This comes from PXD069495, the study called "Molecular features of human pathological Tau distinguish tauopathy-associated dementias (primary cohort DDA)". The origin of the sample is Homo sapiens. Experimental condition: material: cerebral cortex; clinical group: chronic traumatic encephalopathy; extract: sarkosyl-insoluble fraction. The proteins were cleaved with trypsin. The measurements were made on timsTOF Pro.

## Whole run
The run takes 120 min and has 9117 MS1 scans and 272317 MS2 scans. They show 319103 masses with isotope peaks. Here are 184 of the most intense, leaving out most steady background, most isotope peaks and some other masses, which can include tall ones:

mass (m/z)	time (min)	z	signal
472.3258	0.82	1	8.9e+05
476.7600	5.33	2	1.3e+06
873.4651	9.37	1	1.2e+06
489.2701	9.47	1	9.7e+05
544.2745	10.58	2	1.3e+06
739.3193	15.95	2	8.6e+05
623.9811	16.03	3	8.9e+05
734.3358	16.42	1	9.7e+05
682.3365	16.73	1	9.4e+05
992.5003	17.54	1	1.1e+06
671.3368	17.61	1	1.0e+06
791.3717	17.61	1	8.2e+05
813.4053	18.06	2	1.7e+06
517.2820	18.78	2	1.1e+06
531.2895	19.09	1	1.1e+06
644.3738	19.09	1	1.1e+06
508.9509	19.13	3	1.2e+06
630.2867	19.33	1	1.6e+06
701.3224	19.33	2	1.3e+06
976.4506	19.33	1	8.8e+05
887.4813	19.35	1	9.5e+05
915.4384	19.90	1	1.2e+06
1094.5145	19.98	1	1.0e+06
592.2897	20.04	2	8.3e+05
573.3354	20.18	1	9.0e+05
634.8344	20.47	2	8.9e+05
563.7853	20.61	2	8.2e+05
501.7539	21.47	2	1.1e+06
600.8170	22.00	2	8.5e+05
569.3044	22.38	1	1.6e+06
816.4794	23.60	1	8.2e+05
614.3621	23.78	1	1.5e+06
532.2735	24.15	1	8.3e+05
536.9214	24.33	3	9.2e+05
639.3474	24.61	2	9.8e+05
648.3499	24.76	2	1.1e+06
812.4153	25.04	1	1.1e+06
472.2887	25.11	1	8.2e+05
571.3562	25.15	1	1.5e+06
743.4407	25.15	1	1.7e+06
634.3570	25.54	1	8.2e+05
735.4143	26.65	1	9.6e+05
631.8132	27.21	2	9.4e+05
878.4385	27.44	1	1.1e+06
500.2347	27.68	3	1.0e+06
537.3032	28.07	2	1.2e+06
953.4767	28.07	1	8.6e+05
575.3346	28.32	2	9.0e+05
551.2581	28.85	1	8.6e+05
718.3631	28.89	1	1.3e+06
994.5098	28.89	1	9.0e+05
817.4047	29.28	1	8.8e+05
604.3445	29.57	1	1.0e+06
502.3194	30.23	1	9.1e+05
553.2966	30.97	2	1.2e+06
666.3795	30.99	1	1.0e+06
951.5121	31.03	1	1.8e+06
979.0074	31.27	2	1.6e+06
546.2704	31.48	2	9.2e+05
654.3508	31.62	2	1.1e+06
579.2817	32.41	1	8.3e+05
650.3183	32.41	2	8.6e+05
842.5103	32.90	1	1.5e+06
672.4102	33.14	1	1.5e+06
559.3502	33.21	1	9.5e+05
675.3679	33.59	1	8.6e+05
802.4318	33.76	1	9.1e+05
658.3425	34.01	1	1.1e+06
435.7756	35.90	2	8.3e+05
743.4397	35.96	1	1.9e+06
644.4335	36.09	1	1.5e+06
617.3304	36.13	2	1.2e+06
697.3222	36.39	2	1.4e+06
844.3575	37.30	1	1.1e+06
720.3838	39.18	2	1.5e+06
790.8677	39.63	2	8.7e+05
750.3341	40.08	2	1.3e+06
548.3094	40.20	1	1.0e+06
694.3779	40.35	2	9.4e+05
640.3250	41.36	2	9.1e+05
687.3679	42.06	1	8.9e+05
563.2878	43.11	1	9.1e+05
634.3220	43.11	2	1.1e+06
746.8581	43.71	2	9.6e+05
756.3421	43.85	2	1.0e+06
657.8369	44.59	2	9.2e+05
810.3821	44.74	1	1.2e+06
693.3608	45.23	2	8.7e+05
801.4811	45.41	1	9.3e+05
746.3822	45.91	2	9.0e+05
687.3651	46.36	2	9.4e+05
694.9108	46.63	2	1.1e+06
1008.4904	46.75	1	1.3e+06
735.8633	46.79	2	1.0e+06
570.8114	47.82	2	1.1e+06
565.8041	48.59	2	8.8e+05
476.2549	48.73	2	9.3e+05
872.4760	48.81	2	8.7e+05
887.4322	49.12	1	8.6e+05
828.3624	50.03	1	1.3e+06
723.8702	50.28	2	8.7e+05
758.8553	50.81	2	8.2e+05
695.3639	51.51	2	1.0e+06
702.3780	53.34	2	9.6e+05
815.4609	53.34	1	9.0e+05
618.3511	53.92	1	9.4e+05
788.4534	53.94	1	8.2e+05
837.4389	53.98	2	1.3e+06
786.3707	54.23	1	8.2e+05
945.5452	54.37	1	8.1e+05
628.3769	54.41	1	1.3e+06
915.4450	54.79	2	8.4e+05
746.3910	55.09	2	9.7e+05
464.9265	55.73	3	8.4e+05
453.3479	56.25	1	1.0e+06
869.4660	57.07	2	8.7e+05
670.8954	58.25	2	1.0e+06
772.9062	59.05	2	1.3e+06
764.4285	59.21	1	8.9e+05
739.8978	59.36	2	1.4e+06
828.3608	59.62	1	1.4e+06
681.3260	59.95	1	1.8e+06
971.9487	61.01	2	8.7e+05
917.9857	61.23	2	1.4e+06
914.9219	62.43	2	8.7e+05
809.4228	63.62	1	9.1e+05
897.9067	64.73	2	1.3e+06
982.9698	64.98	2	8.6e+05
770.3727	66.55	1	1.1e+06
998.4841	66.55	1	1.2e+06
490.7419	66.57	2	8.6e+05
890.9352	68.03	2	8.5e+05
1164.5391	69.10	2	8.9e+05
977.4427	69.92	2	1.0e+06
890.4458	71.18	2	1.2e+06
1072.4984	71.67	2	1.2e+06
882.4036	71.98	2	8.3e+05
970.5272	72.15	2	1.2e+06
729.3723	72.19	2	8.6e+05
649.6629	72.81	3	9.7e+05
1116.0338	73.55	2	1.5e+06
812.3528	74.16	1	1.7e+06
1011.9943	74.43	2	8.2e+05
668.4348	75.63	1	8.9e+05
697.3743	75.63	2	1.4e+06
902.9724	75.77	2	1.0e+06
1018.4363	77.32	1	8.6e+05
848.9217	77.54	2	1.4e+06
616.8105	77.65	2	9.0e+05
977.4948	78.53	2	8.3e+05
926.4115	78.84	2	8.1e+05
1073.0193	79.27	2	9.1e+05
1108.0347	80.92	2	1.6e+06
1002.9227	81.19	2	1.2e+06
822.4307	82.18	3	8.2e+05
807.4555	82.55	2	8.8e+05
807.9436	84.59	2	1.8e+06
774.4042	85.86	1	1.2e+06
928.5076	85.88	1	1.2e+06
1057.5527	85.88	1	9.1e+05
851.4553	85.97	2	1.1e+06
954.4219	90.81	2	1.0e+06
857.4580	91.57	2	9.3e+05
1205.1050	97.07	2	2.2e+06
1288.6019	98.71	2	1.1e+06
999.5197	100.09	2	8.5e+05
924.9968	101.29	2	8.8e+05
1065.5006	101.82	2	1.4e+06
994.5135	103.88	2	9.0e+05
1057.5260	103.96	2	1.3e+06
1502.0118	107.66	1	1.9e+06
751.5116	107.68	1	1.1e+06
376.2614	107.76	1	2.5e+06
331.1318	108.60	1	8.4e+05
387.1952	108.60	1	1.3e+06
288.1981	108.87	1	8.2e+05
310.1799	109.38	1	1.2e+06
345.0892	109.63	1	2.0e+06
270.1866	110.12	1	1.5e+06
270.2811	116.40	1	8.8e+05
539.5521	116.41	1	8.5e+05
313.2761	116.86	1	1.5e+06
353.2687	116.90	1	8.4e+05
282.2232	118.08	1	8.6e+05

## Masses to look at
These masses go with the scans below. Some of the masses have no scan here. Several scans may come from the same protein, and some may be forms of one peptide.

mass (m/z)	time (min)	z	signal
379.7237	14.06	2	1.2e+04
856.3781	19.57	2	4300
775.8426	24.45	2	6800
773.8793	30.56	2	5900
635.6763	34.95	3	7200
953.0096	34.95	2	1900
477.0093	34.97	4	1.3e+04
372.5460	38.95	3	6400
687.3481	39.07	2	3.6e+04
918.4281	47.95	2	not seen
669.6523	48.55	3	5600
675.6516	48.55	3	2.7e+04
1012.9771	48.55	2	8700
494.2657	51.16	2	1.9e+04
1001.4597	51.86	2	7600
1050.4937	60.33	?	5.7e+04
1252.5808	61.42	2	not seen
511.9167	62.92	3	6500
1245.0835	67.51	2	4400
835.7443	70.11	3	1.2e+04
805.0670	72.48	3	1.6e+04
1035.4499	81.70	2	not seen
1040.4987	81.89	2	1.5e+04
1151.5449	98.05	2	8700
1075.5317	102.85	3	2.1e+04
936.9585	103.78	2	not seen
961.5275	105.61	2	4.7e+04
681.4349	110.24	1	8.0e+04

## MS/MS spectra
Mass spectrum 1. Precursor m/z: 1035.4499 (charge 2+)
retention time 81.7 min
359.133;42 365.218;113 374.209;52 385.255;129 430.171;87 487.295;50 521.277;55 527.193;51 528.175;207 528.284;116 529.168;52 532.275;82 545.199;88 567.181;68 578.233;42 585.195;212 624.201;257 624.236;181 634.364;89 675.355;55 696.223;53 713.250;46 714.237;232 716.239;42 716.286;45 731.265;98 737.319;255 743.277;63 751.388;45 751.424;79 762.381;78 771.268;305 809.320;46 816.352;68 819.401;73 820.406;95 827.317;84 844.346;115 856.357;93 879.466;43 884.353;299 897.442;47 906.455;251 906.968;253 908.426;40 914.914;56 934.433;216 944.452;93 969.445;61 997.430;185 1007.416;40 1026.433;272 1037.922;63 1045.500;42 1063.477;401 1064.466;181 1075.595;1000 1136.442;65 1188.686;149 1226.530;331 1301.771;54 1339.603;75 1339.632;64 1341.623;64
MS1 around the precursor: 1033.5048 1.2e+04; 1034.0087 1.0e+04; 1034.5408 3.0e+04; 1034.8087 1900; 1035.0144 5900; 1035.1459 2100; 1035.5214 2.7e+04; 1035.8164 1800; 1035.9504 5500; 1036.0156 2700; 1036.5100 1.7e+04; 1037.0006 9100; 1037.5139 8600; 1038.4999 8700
Top hit: QDWDGELYEN[Deamidated]GSFYFAK
ID confidence: very strong, 99%
Alternative assignments: nothing close
Ion assignments: 359.133 internal WDG; 365.218 y3; 430.171 b3; 527.193 b4-H2O; 528.175 b4-NH3; 528.284 y4; 545.199 b4; 585.195 b5-NH3; 675.355 y5; 713.250 b6-H2O; 714.237 b6-NH3; 731.265 b6; 762.381 y6; 816.352 a7; 819.401 y7; 827.317 b7-NH3; 844.346 b7; 934.433 y8; 1007.416 b8; 1026.433 precursor-H2O²⁺; 1063.477 y9; 1136.442 b9; 1226.530 y10; 1339.632 y11

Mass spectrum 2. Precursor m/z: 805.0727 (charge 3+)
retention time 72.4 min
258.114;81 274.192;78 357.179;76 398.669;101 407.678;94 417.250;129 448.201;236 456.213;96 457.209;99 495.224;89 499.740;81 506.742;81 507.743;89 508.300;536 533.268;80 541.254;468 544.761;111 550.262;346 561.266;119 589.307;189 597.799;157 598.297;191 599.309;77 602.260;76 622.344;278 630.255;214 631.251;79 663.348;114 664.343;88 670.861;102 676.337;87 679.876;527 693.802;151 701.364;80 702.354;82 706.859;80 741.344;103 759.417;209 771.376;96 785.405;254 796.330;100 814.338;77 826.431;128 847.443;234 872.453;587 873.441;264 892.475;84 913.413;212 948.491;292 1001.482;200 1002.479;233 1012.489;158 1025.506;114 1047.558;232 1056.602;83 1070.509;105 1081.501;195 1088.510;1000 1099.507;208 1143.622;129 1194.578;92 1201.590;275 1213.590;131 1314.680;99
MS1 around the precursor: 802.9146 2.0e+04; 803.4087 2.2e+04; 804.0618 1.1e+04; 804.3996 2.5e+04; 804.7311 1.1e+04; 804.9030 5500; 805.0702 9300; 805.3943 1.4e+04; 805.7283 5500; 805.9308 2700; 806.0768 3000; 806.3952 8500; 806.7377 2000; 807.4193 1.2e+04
Top hit: TPEQC[Propionamide]PSVVSLLSESYNPHVR
ID confidence: moderate, 75%
Alternative assignments: PTEQC[Propionamide]PSVVSLLSESYNPHVR (very weak, 25%)
Ion assignments, assuming the first: 274.192 y2; 456.213 b4; 508.300 y4; 544.761 y9²⁺; 602.260 a5; 622.344 y5; 630.255 b5; 701.364 y12²⁺; 785.405 y6; 796.330 b7-H2O; 814.338 b7; 872.453 y7; 892.475 y16²⁺; 913.413 b8; 1001.482 y8; 1002.479 y8+i; 1012.489 b9; 1070.509 b19²⁺; 1081.501 b10-H2O; 1088.510 y9; 1099.507 b10; 1194.578 b11-H2O; 1201.590 y10; 1314.680 y11
Further peaks fit a co-eluting peptide: GFQEVVTPNIFNSR/2 at m/z 804.42, with 561.266 b5; 847.443 y7; 948.491 y8; 1047.558 y9

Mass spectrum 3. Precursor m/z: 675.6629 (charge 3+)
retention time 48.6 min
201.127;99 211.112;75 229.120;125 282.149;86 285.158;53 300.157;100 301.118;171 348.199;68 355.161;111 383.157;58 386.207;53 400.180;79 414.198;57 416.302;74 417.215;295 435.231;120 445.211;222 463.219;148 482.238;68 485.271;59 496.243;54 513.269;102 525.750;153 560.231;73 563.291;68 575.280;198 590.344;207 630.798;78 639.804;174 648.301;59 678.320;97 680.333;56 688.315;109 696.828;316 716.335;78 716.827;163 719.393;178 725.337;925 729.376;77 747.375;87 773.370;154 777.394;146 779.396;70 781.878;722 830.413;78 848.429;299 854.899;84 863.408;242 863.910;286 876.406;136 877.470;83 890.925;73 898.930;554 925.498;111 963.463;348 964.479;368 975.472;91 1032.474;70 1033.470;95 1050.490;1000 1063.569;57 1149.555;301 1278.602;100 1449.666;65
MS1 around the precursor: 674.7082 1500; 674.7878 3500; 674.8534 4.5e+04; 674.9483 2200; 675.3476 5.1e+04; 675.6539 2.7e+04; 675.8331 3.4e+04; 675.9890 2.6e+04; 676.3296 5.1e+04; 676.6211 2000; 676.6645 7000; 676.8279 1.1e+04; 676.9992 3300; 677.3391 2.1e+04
Top hit: EVAYLGNEVSDEEC[Propionamide]LKR
ID confidence: very strong, 99%
Alternative assignments: nothing close
Ion assignments: 201.127 a2; 211.112 b2-H2O; 229.120 b2; 282.149 b3-H2O; 285.158 internal LGN; 300.157 b3; 414.198 internal LGNE; 416.302 y3; 445.211 b4-H2O; 463.219 b4; 482.238 y7²⁺; 525.750 y8²⁺; 575.280 y9²⁺; 590.344 y4; 630.798 y10-H2O²⁺; 639.804 y10²⁺; 688.315 y11-NH3²⁺; 696.828 y11²⁺; 716.335 y12-H2O²⁺; 716.827 y12-NH3²⁺; 719.393 y5; 725.337 y12²⁺; 747.375 b7; 773.370 y13-NH3²⁺; 781.878 y13²⁺; 830.413 y6-H2O; 848.429 y6; 854.899 y14-NH3²⁺; 863.408 y14²⁺; 863.910 y14²⁺+i; 876.406 b8; 898.930 y15²⁺; 963.463 y7; 975.472 b9; 1032.474 y8-H2O; 1033.470 y8-NH3; 1050.490 y8; 1149.555 y9; 1278.602 y10; 1449.666 y12

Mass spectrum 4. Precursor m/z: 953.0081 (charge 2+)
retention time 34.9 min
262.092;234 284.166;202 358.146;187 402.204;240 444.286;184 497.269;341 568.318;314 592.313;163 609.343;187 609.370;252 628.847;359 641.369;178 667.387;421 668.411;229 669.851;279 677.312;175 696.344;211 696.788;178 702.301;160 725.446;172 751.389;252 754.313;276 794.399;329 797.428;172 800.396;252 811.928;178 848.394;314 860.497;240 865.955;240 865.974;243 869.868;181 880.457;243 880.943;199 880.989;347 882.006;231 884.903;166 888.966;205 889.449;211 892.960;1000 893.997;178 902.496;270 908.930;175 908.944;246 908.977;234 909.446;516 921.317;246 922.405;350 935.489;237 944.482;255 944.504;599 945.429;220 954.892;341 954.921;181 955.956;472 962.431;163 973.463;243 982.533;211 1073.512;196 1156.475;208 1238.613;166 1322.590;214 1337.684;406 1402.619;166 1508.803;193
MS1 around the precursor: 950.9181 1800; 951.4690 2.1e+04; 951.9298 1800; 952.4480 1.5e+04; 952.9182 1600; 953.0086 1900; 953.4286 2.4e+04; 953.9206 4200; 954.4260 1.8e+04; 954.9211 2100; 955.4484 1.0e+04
Top hit: GNRPAILTYHDVGLNHK
ID confidence: strong, 90%
Alternative assignments: nothing close
Ion assignments: 284.166 y2; 568.318 y5; 592.313 b6-NH3; 609.343 b6; 667.387 y6; 944.504 precursor-NH3²⁺; 1238.613 b11; 1337.684 b12

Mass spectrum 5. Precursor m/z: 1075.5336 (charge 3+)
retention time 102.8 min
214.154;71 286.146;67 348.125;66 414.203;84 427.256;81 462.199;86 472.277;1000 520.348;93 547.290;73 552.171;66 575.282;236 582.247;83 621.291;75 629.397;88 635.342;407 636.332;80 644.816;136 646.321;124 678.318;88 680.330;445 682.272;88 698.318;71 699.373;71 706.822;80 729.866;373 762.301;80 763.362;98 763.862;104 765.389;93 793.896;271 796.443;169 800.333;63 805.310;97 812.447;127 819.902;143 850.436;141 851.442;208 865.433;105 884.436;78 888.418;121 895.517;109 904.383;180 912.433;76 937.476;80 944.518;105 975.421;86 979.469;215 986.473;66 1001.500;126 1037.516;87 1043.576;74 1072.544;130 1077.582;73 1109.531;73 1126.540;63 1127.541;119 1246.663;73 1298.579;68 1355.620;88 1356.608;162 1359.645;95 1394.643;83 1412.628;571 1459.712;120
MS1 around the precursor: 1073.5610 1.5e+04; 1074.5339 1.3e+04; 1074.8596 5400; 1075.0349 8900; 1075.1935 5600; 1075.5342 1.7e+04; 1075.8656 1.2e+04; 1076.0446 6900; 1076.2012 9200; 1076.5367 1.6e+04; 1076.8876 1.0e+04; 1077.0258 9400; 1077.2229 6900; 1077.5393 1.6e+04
Top hit: no confident match
Some peaks fit a peptide that may have been co-isolated: AFAGDIANQLATDAVQILGGNGFNTEYPVEK/3 at m/z 1075.20, with 462.199 b5; 472.277 y4; 575.282 b6; 635.342 y5; 646.321 b7; 865.433 y7; 888.418 b9; 979.469 y8; 1001.500 b10; 1072.544 b11; 1126.540 y9; 1359.645 b14

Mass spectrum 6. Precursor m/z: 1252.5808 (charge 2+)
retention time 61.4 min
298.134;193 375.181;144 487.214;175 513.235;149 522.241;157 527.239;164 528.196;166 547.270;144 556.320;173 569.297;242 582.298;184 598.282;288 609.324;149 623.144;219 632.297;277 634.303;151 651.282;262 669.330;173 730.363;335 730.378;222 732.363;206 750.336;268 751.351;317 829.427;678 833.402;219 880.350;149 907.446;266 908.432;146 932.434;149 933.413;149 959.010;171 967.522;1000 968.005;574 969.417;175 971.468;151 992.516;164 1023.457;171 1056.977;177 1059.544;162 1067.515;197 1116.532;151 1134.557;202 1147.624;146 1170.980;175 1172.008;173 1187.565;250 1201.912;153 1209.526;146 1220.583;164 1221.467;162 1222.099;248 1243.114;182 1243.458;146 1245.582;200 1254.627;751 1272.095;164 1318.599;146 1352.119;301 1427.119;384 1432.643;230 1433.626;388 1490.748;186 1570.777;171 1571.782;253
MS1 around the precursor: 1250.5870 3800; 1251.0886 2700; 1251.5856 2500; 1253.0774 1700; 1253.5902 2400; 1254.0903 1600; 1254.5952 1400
Top hit: C[Propionamide]PVM[Oxidation]LVVGDNAPAEDGVVEC[Propionamide]NSK
ID confidence: strong, 90%
Alternative assignments: nothing close
Ion assignments: 522.241 y4; 651.282 y5; 730.363 b6; 750.336 y6; 829.427 b7; 1220.583 precursor-CH4SO²⁺; 1318.599 y12

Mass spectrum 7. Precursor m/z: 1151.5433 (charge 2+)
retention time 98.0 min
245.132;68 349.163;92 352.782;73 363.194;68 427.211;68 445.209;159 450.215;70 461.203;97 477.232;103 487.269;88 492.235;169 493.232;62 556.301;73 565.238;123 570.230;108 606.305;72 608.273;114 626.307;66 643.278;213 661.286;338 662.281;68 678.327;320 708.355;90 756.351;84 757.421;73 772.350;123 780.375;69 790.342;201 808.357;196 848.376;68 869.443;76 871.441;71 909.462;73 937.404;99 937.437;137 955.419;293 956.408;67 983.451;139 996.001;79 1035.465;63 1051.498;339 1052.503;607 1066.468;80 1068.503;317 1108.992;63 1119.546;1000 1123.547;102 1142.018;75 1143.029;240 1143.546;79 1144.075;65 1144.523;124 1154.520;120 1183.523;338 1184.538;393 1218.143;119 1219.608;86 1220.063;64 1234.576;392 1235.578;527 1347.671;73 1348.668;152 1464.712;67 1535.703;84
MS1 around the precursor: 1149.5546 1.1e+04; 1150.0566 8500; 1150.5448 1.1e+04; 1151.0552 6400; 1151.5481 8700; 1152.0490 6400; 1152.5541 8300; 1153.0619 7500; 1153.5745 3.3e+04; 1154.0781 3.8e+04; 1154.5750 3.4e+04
Top hit: EAPFSEFFLDPGTSVLDTC[Propionamide]R
ID confidence: very strong, 99%
Alternative assignments: nothing close
Ion assignments: 349.163 y2; 445.209 b4; 450.215 y3; 461.203 internal PFSE; 565.238 y4; 608.273 internal PFSEF; 643.278 b6-H2O; 661.286 b6; 678.327 y5; 790.342 b7-H2O; 808.357 b7; 937.404 b8-H2O; 955.419 b8; 1051.498 y18²⁺; 1068.503 b9; 1119.546 y10; 1143.029 precursor-NH3²⁺; 1183.523 b10; 1234.576 y11; 1235.578 y11+i; 1347.671 y12

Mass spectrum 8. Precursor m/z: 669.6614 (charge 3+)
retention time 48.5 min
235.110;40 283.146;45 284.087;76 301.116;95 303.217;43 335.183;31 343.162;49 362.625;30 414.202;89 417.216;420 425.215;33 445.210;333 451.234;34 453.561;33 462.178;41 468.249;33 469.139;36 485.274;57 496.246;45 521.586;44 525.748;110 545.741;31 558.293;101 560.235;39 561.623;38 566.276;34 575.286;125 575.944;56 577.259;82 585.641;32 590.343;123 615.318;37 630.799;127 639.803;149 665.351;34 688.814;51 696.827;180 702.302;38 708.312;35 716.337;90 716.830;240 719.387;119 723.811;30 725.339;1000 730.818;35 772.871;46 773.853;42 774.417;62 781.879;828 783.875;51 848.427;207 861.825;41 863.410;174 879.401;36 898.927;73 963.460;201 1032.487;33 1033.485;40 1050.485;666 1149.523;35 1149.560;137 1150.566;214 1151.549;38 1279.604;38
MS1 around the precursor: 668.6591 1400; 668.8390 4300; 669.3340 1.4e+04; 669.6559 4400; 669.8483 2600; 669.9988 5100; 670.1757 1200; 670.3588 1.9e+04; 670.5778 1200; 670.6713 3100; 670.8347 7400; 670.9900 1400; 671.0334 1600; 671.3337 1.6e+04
Relative to scan 3, this peptide measures about 18.00 Da lighter. Recurring here: scan 3's y9, y9²⁺, y10²⁺, y11²⁺, y12²⁺, y13²⁺, y14²⁺ and y15²⁺. Moved by the same mass: that scan's b4 to 445.210.
Top hit: [Glu->pyro-Glu]-EVAYLGNEVSDEEC[Propionamide]LKR
ID confidence: moderate, 75%
Alternative assignments: nothing close
Ion assignments: 235.110 internal AY; 301.116 internal GNE; 303.217 y2; 343.162 internal NEV; 414.202 internal LGNE; 417.216 a4; 445.210 b4; 525.748 y8²⁺; 558.293 b5; 566.276 y9-H2O²⁺; 575.286 y9²⁺; 575.944 y14³⁺; 590.343 y4; 615.318 b6; 630.799 y10-H2O²⁺; 639.803 y10²⁺; 696.827 y11²⁺; 716.337 y12-H2O²⁺; 716.830 y12-NH3²⁺; 719.387 y5; 725.339 y12²⁺; 772.871 y13-H2O²⁺; 781.879 y13²⁺; 848.427 y6; 863.410 y14²⁺; 898.927 y15²⁺; 963.460 y7; 1032.487 y8-H2O; 1033.485 y8-H2O+i; 1050.485 y8; 1149.560 y9

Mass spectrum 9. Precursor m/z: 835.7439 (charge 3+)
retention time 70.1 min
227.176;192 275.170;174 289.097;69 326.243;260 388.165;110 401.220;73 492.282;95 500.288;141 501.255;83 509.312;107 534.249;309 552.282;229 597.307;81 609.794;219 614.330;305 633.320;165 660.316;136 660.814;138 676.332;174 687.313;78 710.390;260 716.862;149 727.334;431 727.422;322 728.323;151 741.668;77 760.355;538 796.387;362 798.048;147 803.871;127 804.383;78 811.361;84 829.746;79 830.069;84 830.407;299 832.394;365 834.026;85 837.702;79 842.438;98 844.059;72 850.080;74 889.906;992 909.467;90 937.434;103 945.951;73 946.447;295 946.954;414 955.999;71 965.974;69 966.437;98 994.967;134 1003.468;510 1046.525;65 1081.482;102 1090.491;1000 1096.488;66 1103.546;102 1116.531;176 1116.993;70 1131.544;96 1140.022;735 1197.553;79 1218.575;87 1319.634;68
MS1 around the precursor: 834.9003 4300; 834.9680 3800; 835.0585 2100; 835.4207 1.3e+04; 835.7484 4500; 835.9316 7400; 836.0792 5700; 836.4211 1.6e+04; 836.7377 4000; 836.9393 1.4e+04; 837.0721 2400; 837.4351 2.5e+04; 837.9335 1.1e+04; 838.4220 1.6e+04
Top hit: LLVC[Propionamide]NIDGC[Propionamide]LTN[Deamidated]GHIYVSGDQK
ID confidence: very strong, 99%
Alternative assignments: nothing close
Ion assignments: 227.176 b2; 275.170 y2; 289.097 internal C[Propionamide]N; 326.243 b3; 388.165 internal VC[Propionamide]N; 500.288 b4; 534.249 y5; 552.282 y10²⁺; 597.307 b5-NH3; 609.794 y11²⁺; 614.330 b5; 633.320 y6; 660.316 y12²⁺; 660.814 y12²⁺+i; 710.390 b6-NH3; 716.862 y13²⁺; 727.334 y19³⁺; 727.422 b6; 760.355 y20³⁺; 796.387 y7; 798.048 y21³⁺; 803.871 y14²⁺; 829.746 precursor-H2O³⁺; 830.069 precursor-NH3³⁺; 832.394 y15²⁺; 842.438 b7; 889.906 y16²⁺; 909.467 y8; 937.434 y17-H2O²⁺; 946.447 y17²⁺; 946.954 y17²⁺+i; 994.967 y18-NH3²⁺; 1003.468 y18²⁺; 1046.525 y9; 1081.482 y19-H2O²⁺; 1090.491 y19²⁺; 1103.546 y10; 1140.022 y20²⁺; 1218.575 y11; 1319.634 y12

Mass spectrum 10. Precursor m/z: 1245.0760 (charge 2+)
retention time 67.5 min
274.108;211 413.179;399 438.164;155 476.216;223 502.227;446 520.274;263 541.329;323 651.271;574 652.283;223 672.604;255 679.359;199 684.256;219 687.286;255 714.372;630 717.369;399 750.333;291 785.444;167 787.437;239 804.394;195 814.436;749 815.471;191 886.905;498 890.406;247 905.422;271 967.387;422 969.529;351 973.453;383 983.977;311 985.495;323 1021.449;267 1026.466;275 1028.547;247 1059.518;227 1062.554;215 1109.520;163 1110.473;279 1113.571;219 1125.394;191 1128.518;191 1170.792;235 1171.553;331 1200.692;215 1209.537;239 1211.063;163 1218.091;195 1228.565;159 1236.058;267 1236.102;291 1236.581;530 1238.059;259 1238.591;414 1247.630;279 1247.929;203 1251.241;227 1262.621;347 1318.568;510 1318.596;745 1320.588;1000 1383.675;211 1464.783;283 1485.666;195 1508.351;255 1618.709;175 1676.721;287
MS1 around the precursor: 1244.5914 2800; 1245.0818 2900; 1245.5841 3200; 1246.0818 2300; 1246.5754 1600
Relative to scan 6, the neutral mass is about 15.01 Da lighter. The peaks in common include scan 6's y5, y6 and y12.
Top hit: C[Propionamide]PVMLVVGDN[Deamidated]APAEDGVVEC[Propionamide]NSK
ID confidence: moderate, 65%
Alternative assignments: nothing close
Ion assignments: 651.271 y5; 714.372 b6; 750.333 y6; 985.495 b9; 1021.449 y9; 1109.520 y21²⁺; 1171.553 b11; 1236.058 precursor-H2O²⁺; 1236.581 precursor-NH3²⁺; 1318.596 y12; 1676.721 y16

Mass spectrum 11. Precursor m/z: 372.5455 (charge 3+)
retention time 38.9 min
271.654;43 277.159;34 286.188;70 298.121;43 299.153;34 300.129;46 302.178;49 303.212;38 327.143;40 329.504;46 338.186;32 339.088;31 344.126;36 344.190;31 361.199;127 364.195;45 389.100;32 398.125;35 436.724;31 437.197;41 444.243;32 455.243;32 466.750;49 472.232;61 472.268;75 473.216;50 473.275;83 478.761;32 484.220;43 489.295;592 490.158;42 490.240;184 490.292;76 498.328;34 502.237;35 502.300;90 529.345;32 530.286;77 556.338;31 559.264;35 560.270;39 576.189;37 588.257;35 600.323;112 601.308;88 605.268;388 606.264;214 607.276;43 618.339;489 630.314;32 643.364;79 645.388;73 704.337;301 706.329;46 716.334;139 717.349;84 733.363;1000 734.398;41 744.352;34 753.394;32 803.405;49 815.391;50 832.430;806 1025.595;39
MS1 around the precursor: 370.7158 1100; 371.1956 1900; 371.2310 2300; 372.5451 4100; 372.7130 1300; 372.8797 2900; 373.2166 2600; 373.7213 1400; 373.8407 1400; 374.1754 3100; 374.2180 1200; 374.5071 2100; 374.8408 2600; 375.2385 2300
Top hit: LAVVDEWRK
ID confidence: very strong, 99%
Alternative assignments: nothing close
Ion assignments: 286.188 y2-NH3; 303.212 y2; 472.232 internal EWR; 472.268 y3-NH3; 489.295 y3; 600.323 y4-H2O; 601.308 y4-NH3; 618.339 y4; 716.334 y5-NH3; 733.363 y5; 815.391 y6-NH3; 832.430 y6

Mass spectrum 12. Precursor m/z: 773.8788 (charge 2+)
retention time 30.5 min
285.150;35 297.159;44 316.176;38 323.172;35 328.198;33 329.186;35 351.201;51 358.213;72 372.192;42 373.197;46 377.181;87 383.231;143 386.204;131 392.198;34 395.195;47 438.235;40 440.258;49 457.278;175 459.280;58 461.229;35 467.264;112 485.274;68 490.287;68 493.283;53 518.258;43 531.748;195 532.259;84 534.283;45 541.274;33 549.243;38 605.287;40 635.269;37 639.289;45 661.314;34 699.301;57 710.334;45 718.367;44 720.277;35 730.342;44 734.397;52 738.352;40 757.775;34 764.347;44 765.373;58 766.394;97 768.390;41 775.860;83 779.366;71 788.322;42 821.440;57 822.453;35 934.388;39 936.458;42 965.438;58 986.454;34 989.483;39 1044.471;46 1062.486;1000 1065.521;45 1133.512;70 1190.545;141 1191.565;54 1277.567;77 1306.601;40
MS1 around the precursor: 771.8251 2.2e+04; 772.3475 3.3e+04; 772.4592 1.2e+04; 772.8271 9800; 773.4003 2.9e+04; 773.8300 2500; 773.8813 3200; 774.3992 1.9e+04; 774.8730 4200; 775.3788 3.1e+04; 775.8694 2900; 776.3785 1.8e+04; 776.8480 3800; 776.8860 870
Top hit: VGLSGAPADAC[Propionamide]STAQK
ID confidence: strong, 90%
Alternative assignments: nothing close
Ion assignments: 328.198 y3-H2O; 329.186 y3-NH3; 457.278 a6; 467.264 b6-H2O; 485.274 b6; 531.748 y10²⁺; 534.283 y5; 639.289 y13²⁺; 765.373 precursor-NH3²⁺; 768.390 b9; 779.366 y7; 965.438 y9; 1044.471 y10-H2O; 1062.486 y10; 1133.512 y11; 1190.545 y12; 1277.567 y13

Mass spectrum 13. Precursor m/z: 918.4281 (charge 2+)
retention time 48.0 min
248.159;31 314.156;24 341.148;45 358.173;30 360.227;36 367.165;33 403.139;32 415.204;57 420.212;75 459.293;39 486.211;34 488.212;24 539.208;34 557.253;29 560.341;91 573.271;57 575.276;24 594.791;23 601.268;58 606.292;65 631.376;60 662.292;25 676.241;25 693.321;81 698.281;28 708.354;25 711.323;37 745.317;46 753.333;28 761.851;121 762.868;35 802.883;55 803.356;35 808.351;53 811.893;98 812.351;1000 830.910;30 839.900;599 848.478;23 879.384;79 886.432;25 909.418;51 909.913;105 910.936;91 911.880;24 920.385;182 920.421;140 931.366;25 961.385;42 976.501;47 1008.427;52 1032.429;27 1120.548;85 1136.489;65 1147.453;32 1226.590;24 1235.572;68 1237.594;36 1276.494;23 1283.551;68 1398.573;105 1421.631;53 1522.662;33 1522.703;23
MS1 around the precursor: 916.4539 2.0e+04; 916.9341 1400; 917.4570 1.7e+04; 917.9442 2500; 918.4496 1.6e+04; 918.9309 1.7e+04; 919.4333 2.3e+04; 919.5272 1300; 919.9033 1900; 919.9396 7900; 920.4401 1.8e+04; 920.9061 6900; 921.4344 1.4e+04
Top hit: AMENGEIDQ[Deamidated]ASEEKKR
ID confidence: weak, 55%
Alternative assignments: nothing close
Ion assignments: 745.317 b7; 909.418 precursor-H2O²⁺; 909.913 precursor-NH3²⁺; 976.501 y8; 1147.453 b11; 1276.494 b12

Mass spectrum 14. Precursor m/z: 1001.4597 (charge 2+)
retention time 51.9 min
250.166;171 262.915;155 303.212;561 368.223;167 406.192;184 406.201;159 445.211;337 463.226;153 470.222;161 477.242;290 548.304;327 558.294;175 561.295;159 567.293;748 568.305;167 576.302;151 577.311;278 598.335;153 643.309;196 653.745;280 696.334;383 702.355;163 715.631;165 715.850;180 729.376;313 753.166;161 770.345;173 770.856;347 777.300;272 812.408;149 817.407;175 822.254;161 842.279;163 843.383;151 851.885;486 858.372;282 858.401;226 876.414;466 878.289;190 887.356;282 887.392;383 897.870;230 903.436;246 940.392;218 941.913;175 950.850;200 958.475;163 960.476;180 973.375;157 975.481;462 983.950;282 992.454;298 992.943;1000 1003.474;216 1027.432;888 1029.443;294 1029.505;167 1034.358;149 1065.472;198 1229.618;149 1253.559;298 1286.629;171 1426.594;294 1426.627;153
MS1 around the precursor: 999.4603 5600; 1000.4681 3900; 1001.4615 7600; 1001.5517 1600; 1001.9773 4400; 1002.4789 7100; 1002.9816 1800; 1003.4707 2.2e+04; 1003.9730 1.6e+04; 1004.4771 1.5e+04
Compared with scan 3, this peptide measures about 23.06 Da lighter. Shared peaks include scan 3's b4, b8 and b9. Moved by the same mass: scan 3's y4 to 567.293, y5 to 696.334, y7 to 940.392, y8 to 1027.432, y12 to 1426.627.
Top hit: EVAYLGNEVSDEEC[Trioxidation]LKR
ID confidence: strong, 85%
Alternative assignments: nothing close
Ion assignments: 303.212 y2; 445.211 b4-H2O; 463.226 b4; 548.304 a5; 558.294 b5-H2O; 567.293 y4; 576.302 b5; 696.334 y5; 770.345 y13²⁺; 843.383 y14-NH3²⁺; 851.885 y14²⁺; 858.401 b8-H2O; 876.414 b8; 887.392 y15²⁺; 940.392 y7; 975.481 b9; 992.454 precursor-H2O²⁺; 992.943 precursor-NH3²⁺; 1027.432 y8; 1426.627 y12

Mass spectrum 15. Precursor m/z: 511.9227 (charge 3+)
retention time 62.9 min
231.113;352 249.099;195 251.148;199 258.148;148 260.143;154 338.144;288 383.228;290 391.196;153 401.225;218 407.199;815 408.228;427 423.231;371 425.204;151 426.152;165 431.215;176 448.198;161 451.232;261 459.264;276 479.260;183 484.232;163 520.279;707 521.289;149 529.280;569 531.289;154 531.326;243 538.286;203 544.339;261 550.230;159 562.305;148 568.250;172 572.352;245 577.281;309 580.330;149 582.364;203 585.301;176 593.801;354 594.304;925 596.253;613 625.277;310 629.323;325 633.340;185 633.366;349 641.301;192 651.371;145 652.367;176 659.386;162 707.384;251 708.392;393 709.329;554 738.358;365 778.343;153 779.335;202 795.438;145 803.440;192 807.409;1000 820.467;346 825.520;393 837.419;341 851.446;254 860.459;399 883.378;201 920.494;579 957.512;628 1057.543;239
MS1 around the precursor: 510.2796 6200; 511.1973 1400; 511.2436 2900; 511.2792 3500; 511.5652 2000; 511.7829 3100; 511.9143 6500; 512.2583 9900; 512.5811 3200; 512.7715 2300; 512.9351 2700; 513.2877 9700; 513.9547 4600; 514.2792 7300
Top hit: EFAEHIC[Propionamide]LLMEK
ID confidence: very strong, 99%
Alternative assignments: nothing close
Ion assignments: 258.148 y2-H2O; 338.144 internal AEH; 401.225 internal IC[Propionamide]L; 407.199 y3; 451.232 internal AEHI; 520.279 y4; 529.280 y8²⁺; 593.801 y9²⁺; 596.253 b5-H2O; 629.323 y10²⁺; 633.366 y5; 709.329 b6-H2O; 807.409 y6; 883.378 b7-H2O; 920.494 y7; 1057.543 y8

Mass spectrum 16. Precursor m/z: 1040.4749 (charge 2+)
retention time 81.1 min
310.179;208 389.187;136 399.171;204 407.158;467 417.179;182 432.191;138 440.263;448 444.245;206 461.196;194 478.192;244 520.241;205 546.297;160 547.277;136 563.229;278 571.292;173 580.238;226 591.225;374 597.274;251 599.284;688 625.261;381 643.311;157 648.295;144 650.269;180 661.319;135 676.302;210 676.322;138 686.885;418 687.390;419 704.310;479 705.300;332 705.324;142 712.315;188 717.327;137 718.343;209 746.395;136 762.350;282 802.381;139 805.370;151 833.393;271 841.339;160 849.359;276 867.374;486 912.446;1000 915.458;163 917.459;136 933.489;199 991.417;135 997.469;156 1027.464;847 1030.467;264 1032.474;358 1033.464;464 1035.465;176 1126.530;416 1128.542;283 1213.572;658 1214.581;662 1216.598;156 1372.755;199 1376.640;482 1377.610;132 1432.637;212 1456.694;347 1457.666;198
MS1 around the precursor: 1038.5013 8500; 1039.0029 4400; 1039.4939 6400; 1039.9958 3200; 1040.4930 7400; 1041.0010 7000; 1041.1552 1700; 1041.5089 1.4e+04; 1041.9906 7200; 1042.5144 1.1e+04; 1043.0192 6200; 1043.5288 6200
Top hit: WTEC[Propionamide]LYSVDPATFDAYK
ID confidence: very strong, 99%
Alternative assignments: nothing close
Ion assignments: 310.179 y2; 389.187 a3; 399.171 b3-H2O; 417.179 b3; 563.229 a4; 591.225 b4; 643.311 y5; 704.310 b5; 849.359 b6-H2O; 867.374 b6; 912.446 y8; 1035.465 b8-H2O; 1213.572 y11; 1214.581 y11+i; 1376.640 y12

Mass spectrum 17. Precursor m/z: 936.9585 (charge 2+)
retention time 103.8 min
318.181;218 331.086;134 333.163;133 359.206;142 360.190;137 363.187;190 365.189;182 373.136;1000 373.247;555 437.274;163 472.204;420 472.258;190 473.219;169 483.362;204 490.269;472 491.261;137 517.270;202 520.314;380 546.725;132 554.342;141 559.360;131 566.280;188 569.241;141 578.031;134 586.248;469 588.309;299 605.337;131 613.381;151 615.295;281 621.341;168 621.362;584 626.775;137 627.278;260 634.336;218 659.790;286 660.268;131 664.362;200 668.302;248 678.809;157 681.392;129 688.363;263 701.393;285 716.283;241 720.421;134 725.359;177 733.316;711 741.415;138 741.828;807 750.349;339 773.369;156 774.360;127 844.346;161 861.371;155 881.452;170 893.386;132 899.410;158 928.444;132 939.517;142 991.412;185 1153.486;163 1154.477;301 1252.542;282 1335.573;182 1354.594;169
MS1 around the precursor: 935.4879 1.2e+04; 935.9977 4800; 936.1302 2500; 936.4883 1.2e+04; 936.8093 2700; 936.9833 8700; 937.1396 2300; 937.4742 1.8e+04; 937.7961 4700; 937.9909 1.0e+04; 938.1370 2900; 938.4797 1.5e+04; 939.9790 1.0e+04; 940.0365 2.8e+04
Top hit: DQEVNFQEYVTFLGAL
ID confidence: very strong, 99%
Alternative assignments: nothing close
Ion assignments: 318.181 internal FLG; 373.136 b3; 373.247 y4; 472.204 b4; 520.314 y5; 586.248 b5; 621.362 y6; 716.283 b6-NH3; 733.316 b6; 844.346 b7-NH3; 861.371 b7; 928.444 precursor-NH3²⁺; 1153.486 b9; 1252.542 b10

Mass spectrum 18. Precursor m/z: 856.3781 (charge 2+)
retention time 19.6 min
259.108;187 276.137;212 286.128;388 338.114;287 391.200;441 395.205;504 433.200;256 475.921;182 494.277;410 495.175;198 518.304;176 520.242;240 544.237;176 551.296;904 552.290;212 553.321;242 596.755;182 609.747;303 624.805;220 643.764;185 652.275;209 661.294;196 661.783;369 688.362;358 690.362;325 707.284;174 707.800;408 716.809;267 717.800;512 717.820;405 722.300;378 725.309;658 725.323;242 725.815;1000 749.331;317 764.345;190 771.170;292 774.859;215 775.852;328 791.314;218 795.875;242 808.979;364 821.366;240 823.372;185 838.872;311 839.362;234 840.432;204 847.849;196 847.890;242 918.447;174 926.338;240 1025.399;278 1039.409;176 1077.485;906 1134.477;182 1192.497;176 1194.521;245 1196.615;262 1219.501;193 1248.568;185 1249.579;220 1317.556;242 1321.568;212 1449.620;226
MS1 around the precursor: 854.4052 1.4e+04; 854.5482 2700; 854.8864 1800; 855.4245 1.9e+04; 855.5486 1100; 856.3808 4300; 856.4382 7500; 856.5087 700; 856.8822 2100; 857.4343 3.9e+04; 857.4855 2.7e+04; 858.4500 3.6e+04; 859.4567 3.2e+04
Top hit: YVQEDSC[Propionamide]QHGVYGR
ID confidence: very strong, 99%
Alternative assignments: nothing close
Ion assignments: 391.200 b3; 395.205 y3; 494.277 y4; 520.242 b4; 551.296 y5; 596.755 y10²⁺; 609.747 b10²⁺; 652.275 y11-H2O²⁺; 661.294 y11²⁺; 688.362 y6; 716.809 y12-NH3²⁺; 722.300 b6; 725.309 y12²⁺; 725.815 y12²⁺+i; 774.859 y13²⁺; 847.849 precursor-NH3²⁺; 1077.485 y9; 1192.497 y10; 1317.556 b11; 1321.568 y11; 1449.620 y12

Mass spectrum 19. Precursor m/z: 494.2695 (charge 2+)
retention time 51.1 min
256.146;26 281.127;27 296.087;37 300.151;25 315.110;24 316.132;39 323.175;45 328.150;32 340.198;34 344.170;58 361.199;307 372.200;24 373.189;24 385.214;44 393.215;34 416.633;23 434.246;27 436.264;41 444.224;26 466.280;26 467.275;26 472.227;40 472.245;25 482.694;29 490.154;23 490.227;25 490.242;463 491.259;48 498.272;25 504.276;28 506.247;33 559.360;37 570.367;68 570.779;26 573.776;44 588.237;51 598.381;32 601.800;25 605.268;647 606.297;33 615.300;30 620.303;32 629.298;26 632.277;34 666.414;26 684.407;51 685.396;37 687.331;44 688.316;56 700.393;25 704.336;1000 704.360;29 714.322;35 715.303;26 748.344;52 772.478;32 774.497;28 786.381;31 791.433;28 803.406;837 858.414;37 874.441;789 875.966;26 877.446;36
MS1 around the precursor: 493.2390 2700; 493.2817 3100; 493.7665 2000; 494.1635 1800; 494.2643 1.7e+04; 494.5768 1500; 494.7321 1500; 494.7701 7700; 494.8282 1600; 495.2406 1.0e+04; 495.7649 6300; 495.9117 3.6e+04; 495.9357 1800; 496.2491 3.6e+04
Against scan 11, this peptide measures about 128.09 Da lighter. Shifted by that mass: scan 11's y3 to 361.199 (y2 here), y4 to 490.242 (y3 here), y5 to 605.268 (y4 here), y6 to 704.336 (y5 here).
Top hit: LAVVDEWR
ID confidence: very strong, 99%
Alternative assignments: nothing close
Ion assignments: 344.170 y2-NH3; 361.199 y2; 472.227 y3-H2O; 490.242 y3; 588.237 y4-NH3; 605.268 y4; 704.336 y5; 786.381 y6-NH3; 803.406 y6; 874.441 y7

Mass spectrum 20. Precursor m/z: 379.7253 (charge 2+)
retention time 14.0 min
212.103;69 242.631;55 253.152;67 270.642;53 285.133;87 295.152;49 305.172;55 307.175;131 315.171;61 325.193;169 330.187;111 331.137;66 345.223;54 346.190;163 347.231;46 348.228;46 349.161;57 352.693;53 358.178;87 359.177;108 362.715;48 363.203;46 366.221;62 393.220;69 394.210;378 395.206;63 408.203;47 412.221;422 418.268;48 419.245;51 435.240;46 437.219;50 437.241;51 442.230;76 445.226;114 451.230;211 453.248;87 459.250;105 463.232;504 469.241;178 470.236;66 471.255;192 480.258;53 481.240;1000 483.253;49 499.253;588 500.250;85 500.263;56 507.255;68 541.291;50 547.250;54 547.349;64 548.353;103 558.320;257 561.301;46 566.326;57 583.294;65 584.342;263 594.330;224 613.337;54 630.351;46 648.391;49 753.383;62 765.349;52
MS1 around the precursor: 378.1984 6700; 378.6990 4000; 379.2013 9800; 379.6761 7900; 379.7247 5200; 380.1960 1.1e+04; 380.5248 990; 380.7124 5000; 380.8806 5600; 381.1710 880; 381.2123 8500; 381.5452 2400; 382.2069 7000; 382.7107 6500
Top hit: QT[Dehydrated]LSSLK
ID confidence: weak, 50%
Alternative assignments: nothing close
Ion assignments: 212.103 b2; 307.175 b3-H2O; 325.193 b3; 347.231 y3; 394.210 b4-H2O; 412.221 b4; 471.255 a5; 481.240 b5-H2O; 499.253 b5; 547.349 y5; 594.330 b6-H2O

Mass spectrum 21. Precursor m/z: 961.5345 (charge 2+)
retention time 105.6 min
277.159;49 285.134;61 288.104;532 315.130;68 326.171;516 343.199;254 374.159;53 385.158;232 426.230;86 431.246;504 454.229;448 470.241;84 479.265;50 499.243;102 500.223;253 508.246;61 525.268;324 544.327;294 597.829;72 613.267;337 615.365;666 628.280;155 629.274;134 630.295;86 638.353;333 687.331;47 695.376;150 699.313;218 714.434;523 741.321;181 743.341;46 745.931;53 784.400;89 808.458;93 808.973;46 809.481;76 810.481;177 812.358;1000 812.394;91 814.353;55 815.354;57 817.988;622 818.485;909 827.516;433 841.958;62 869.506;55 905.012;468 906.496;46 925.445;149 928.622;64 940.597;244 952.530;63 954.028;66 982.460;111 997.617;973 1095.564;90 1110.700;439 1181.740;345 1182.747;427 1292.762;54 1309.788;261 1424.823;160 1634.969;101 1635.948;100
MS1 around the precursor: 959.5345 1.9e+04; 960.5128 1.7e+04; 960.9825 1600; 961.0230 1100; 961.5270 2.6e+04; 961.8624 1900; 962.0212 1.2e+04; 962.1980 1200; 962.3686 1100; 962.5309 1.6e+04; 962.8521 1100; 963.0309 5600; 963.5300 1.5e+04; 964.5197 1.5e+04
Top hit: [Acetyl]-AC[Propionamide]PLDQAIGLLVAIFHK
ID confidence: very strong, 99%
Alternative assignments: nothing close
Ion assignments: 285.134 internal FH; 288.104 b2; 315.130 internal DQA; 326.171 internal PLD; 385.158 b3; 431.246 y3; 454.229 internal PLDQ; 525.268 internal PLDQA; 544.327 y4; 613.267 b5; 615.365 y5; 638.353 internal PLDQAI; 714.434 y6; 741.321 b6; 808.973 y15-H2O²⁺; 809.481 y15-NH3²⁺; 810.481 y7-NH3; 812.358 b7; 817.988 y15²⁺; 818.485 y15²⁺+i; 827.516 y7; 905.012 y16²⁺; 925.445 b8; 940.597 y8; 952.530 precursor-H2O²⁺; 982.460 b9; 997.617 y9; 1095.564 b10; 1110.700 y10; 1181.740 y11; 1182.747 y11+i; 1292.762 y12-NH3; 1309.788 y12; 1424.823 y13; 1634.969 y15

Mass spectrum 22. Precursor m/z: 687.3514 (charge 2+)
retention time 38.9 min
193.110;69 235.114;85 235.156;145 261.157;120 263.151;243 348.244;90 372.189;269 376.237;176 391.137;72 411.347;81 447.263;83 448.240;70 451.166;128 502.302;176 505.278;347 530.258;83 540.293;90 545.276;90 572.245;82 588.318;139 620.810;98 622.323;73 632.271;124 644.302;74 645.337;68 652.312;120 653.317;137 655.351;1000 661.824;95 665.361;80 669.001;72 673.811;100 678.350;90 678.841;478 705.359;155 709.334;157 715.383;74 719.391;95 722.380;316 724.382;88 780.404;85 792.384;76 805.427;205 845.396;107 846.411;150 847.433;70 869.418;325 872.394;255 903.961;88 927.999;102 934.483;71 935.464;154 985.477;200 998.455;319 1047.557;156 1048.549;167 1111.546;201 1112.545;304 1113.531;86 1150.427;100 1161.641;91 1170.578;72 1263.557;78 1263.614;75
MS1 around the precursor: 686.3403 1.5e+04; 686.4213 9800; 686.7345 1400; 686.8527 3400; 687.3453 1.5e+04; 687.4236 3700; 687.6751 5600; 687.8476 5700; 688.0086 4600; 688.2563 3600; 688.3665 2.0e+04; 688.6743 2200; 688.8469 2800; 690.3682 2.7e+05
Top hit: [Formyl]-HLIEMGYLQGGK
ID confidence: weak, 60%
Alternative assignments: nothing close
Ion assignments: 261.157 y3; 372.189 y4-NH3; 502.302 y5; 652.312 b5; 665.361 y6; 678.350 precursor-H2O²⁺; 678.841 precursor-NH3²⁺; 705.359 y7-NH3; 709.334 b6; 722.380 y7; 872.394 b7; 985.477 b8; 1113.531 b9; 1170.578 b10

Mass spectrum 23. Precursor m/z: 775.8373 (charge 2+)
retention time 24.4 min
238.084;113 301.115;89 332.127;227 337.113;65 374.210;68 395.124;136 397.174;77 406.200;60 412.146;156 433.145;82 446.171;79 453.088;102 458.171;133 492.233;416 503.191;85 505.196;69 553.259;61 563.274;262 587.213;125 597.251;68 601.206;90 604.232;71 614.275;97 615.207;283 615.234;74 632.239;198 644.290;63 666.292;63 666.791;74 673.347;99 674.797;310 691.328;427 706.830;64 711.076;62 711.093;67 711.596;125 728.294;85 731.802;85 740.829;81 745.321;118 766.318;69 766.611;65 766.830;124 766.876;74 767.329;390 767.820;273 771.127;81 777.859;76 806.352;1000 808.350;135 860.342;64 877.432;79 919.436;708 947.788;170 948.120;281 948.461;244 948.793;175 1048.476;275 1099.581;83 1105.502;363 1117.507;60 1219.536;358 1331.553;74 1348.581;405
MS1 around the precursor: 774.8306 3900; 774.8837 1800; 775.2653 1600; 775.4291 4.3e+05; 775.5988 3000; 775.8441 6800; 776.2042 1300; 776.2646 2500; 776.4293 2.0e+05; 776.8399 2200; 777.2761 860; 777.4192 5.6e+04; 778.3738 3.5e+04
Top hit: AMENGEIDQASEEK
ID confidence: very strong, 99%
Alternative assignments: nothing close
Ion assignments: 301.115 internal ENG; 332.127 b3; 446.171 b4; 492.233 y4; 503.191 b5; 553.259 y10²⁺; 563.274 y5; 615.207 b6-NH3; 632.239 b6; 666.292 y12-NH3²⁺; 666.791 y12-NH3²⁺+i; 674.797 y12²⁺; 691.328 y6; 728.294 b7-NH3; 731.802 y13-NH3²⁺; 745.321 b7; 766.830 precursor-H2O²⁺; 767.329 precursor-NH3²⁺; 806.352 y7; 860.342 b8; 919.436 y8; 1048.476 y9; 1105.502 y10; 1219.536 y11; 1331.553 y12-NH3; 1348.581 y12

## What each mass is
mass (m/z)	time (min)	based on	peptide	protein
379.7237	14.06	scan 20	QT[Dehydrated]LSSLK (uncertain)	CMAS, if the peptide is right
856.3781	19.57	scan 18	YVQEDSC[Propionamide]QHGVYGR	MTMR12
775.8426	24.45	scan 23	AMENGEIDQASEEK	OSBPL1A
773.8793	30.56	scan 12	VGLSGAPADAC[Propionamide]STAQK	CMAS
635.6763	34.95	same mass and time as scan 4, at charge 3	GNRPAILTYHDVGLNHK	NDRG4
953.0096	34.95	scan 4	GNRPAILTYHDVGLNHK	NDRG4
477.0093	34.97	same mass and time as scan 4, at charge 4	GNRPAILTYHDVGLNHK	NDRG4
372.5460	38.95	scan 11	LAVVDEWRK	CMAS
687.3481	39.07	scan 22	[Formyl]-HLIEMGYLQGGK (uncertain)	CMAS, if the peptide is right
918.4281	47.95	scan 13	AMENGEIDQ[Deamidated]ASEEKKR (uncertain)	OSBPL1A, if the peptide is right
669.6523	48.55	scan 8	[Glu->pyro-Glu]-EVAYLGNEVSDEEC[Propionamide]LKR (uncertain)	CMAS, if the peptide is right
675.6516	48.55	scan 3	EVAYLGNEVSDEEC[Propionamide]LKR	CMAS
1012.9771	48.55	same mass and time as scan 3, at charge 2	EVAYLGNEVSDEEC[Propionamide]LKR	CMAS
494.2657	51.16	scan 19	LAVVDEWR	CMAS
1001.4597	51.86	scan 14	EVAYLGNEVSDEEC[Trioxidation]LKR	CMAS
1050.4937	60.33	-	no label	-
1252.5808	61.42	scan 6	C[Propionamide]PVM[Oxidation]LVVGDNAPAEDGVVEC[Propionamide]NSK	NDRG4
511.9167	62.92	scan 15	EFAEHIC[Propionamide]LLMEK	CMAS
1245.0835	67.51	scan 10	C[Propionamide]PVMLVVGDN[Deamidated]APAEDGVVEC[Propionamide]NSK (uncertain)	NDRG4, if the peptide is right
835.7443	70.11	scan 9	LLVC[Propionamide]NIDGC[Propionamide]LTN[Deamidated]GHIYVSGDQK	CMAS
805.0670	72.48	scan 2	TPEQC[Propionamide]PSVVSLLSESYNPHVR (uncertain)	PSMD1, if the peptide is right
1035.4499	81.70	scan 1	QDWDGELYEN[Deamidated]GSFYFAK	CMAS
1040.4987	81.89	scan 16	WTEC[Propionamide]LYSVDPATFDAYK	OSBPL1A
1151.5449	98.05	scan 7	EAPFSEFFLDPGTSVLDTC[Propionamide]R	YARS2
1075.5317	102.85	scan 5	no label	-
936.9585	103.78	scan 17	DQEVNFQEYVTFLGAL	S100A6
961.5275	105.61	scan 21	[Acetyl]-AC[Propionamide]PLDQAIGLLVAIFHK	S100A6
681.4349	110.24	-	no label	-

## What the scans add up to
- Scans 1, 3, 9, 11, 12, 14, 15 and 19: 7 peptides of N-acylneuraminate cytidylyltransferase (CMAS, Q8NFW8). These scans cover residues 205-221, 277-298, 351-359, 367-399 and 416-427 of its 434 residues. Scans 8, 20 and 22 may belong here too.
- Scans 4 and 6: 2 peptides of Protein NDRG4 (NDRG4, Q9ULP0). These scans cover residues 28-44 and 227-249 of its 352 residues. Scan 10 may belong here too.
- Scans 16 and 23: 2 peptides of Oxysterol-binding protein-related protein 1 (OSBPL1A, Q9BXW6). These scans cover residues 775-791 and 880-893 of its 950 residues. Scan 13 may belong here too.
- Scans 17 and 21: 2 peptides of Protein S100-A6 (S100A6, P06703). These scans cover residues 2-18 and 65-80 of its 90 residues.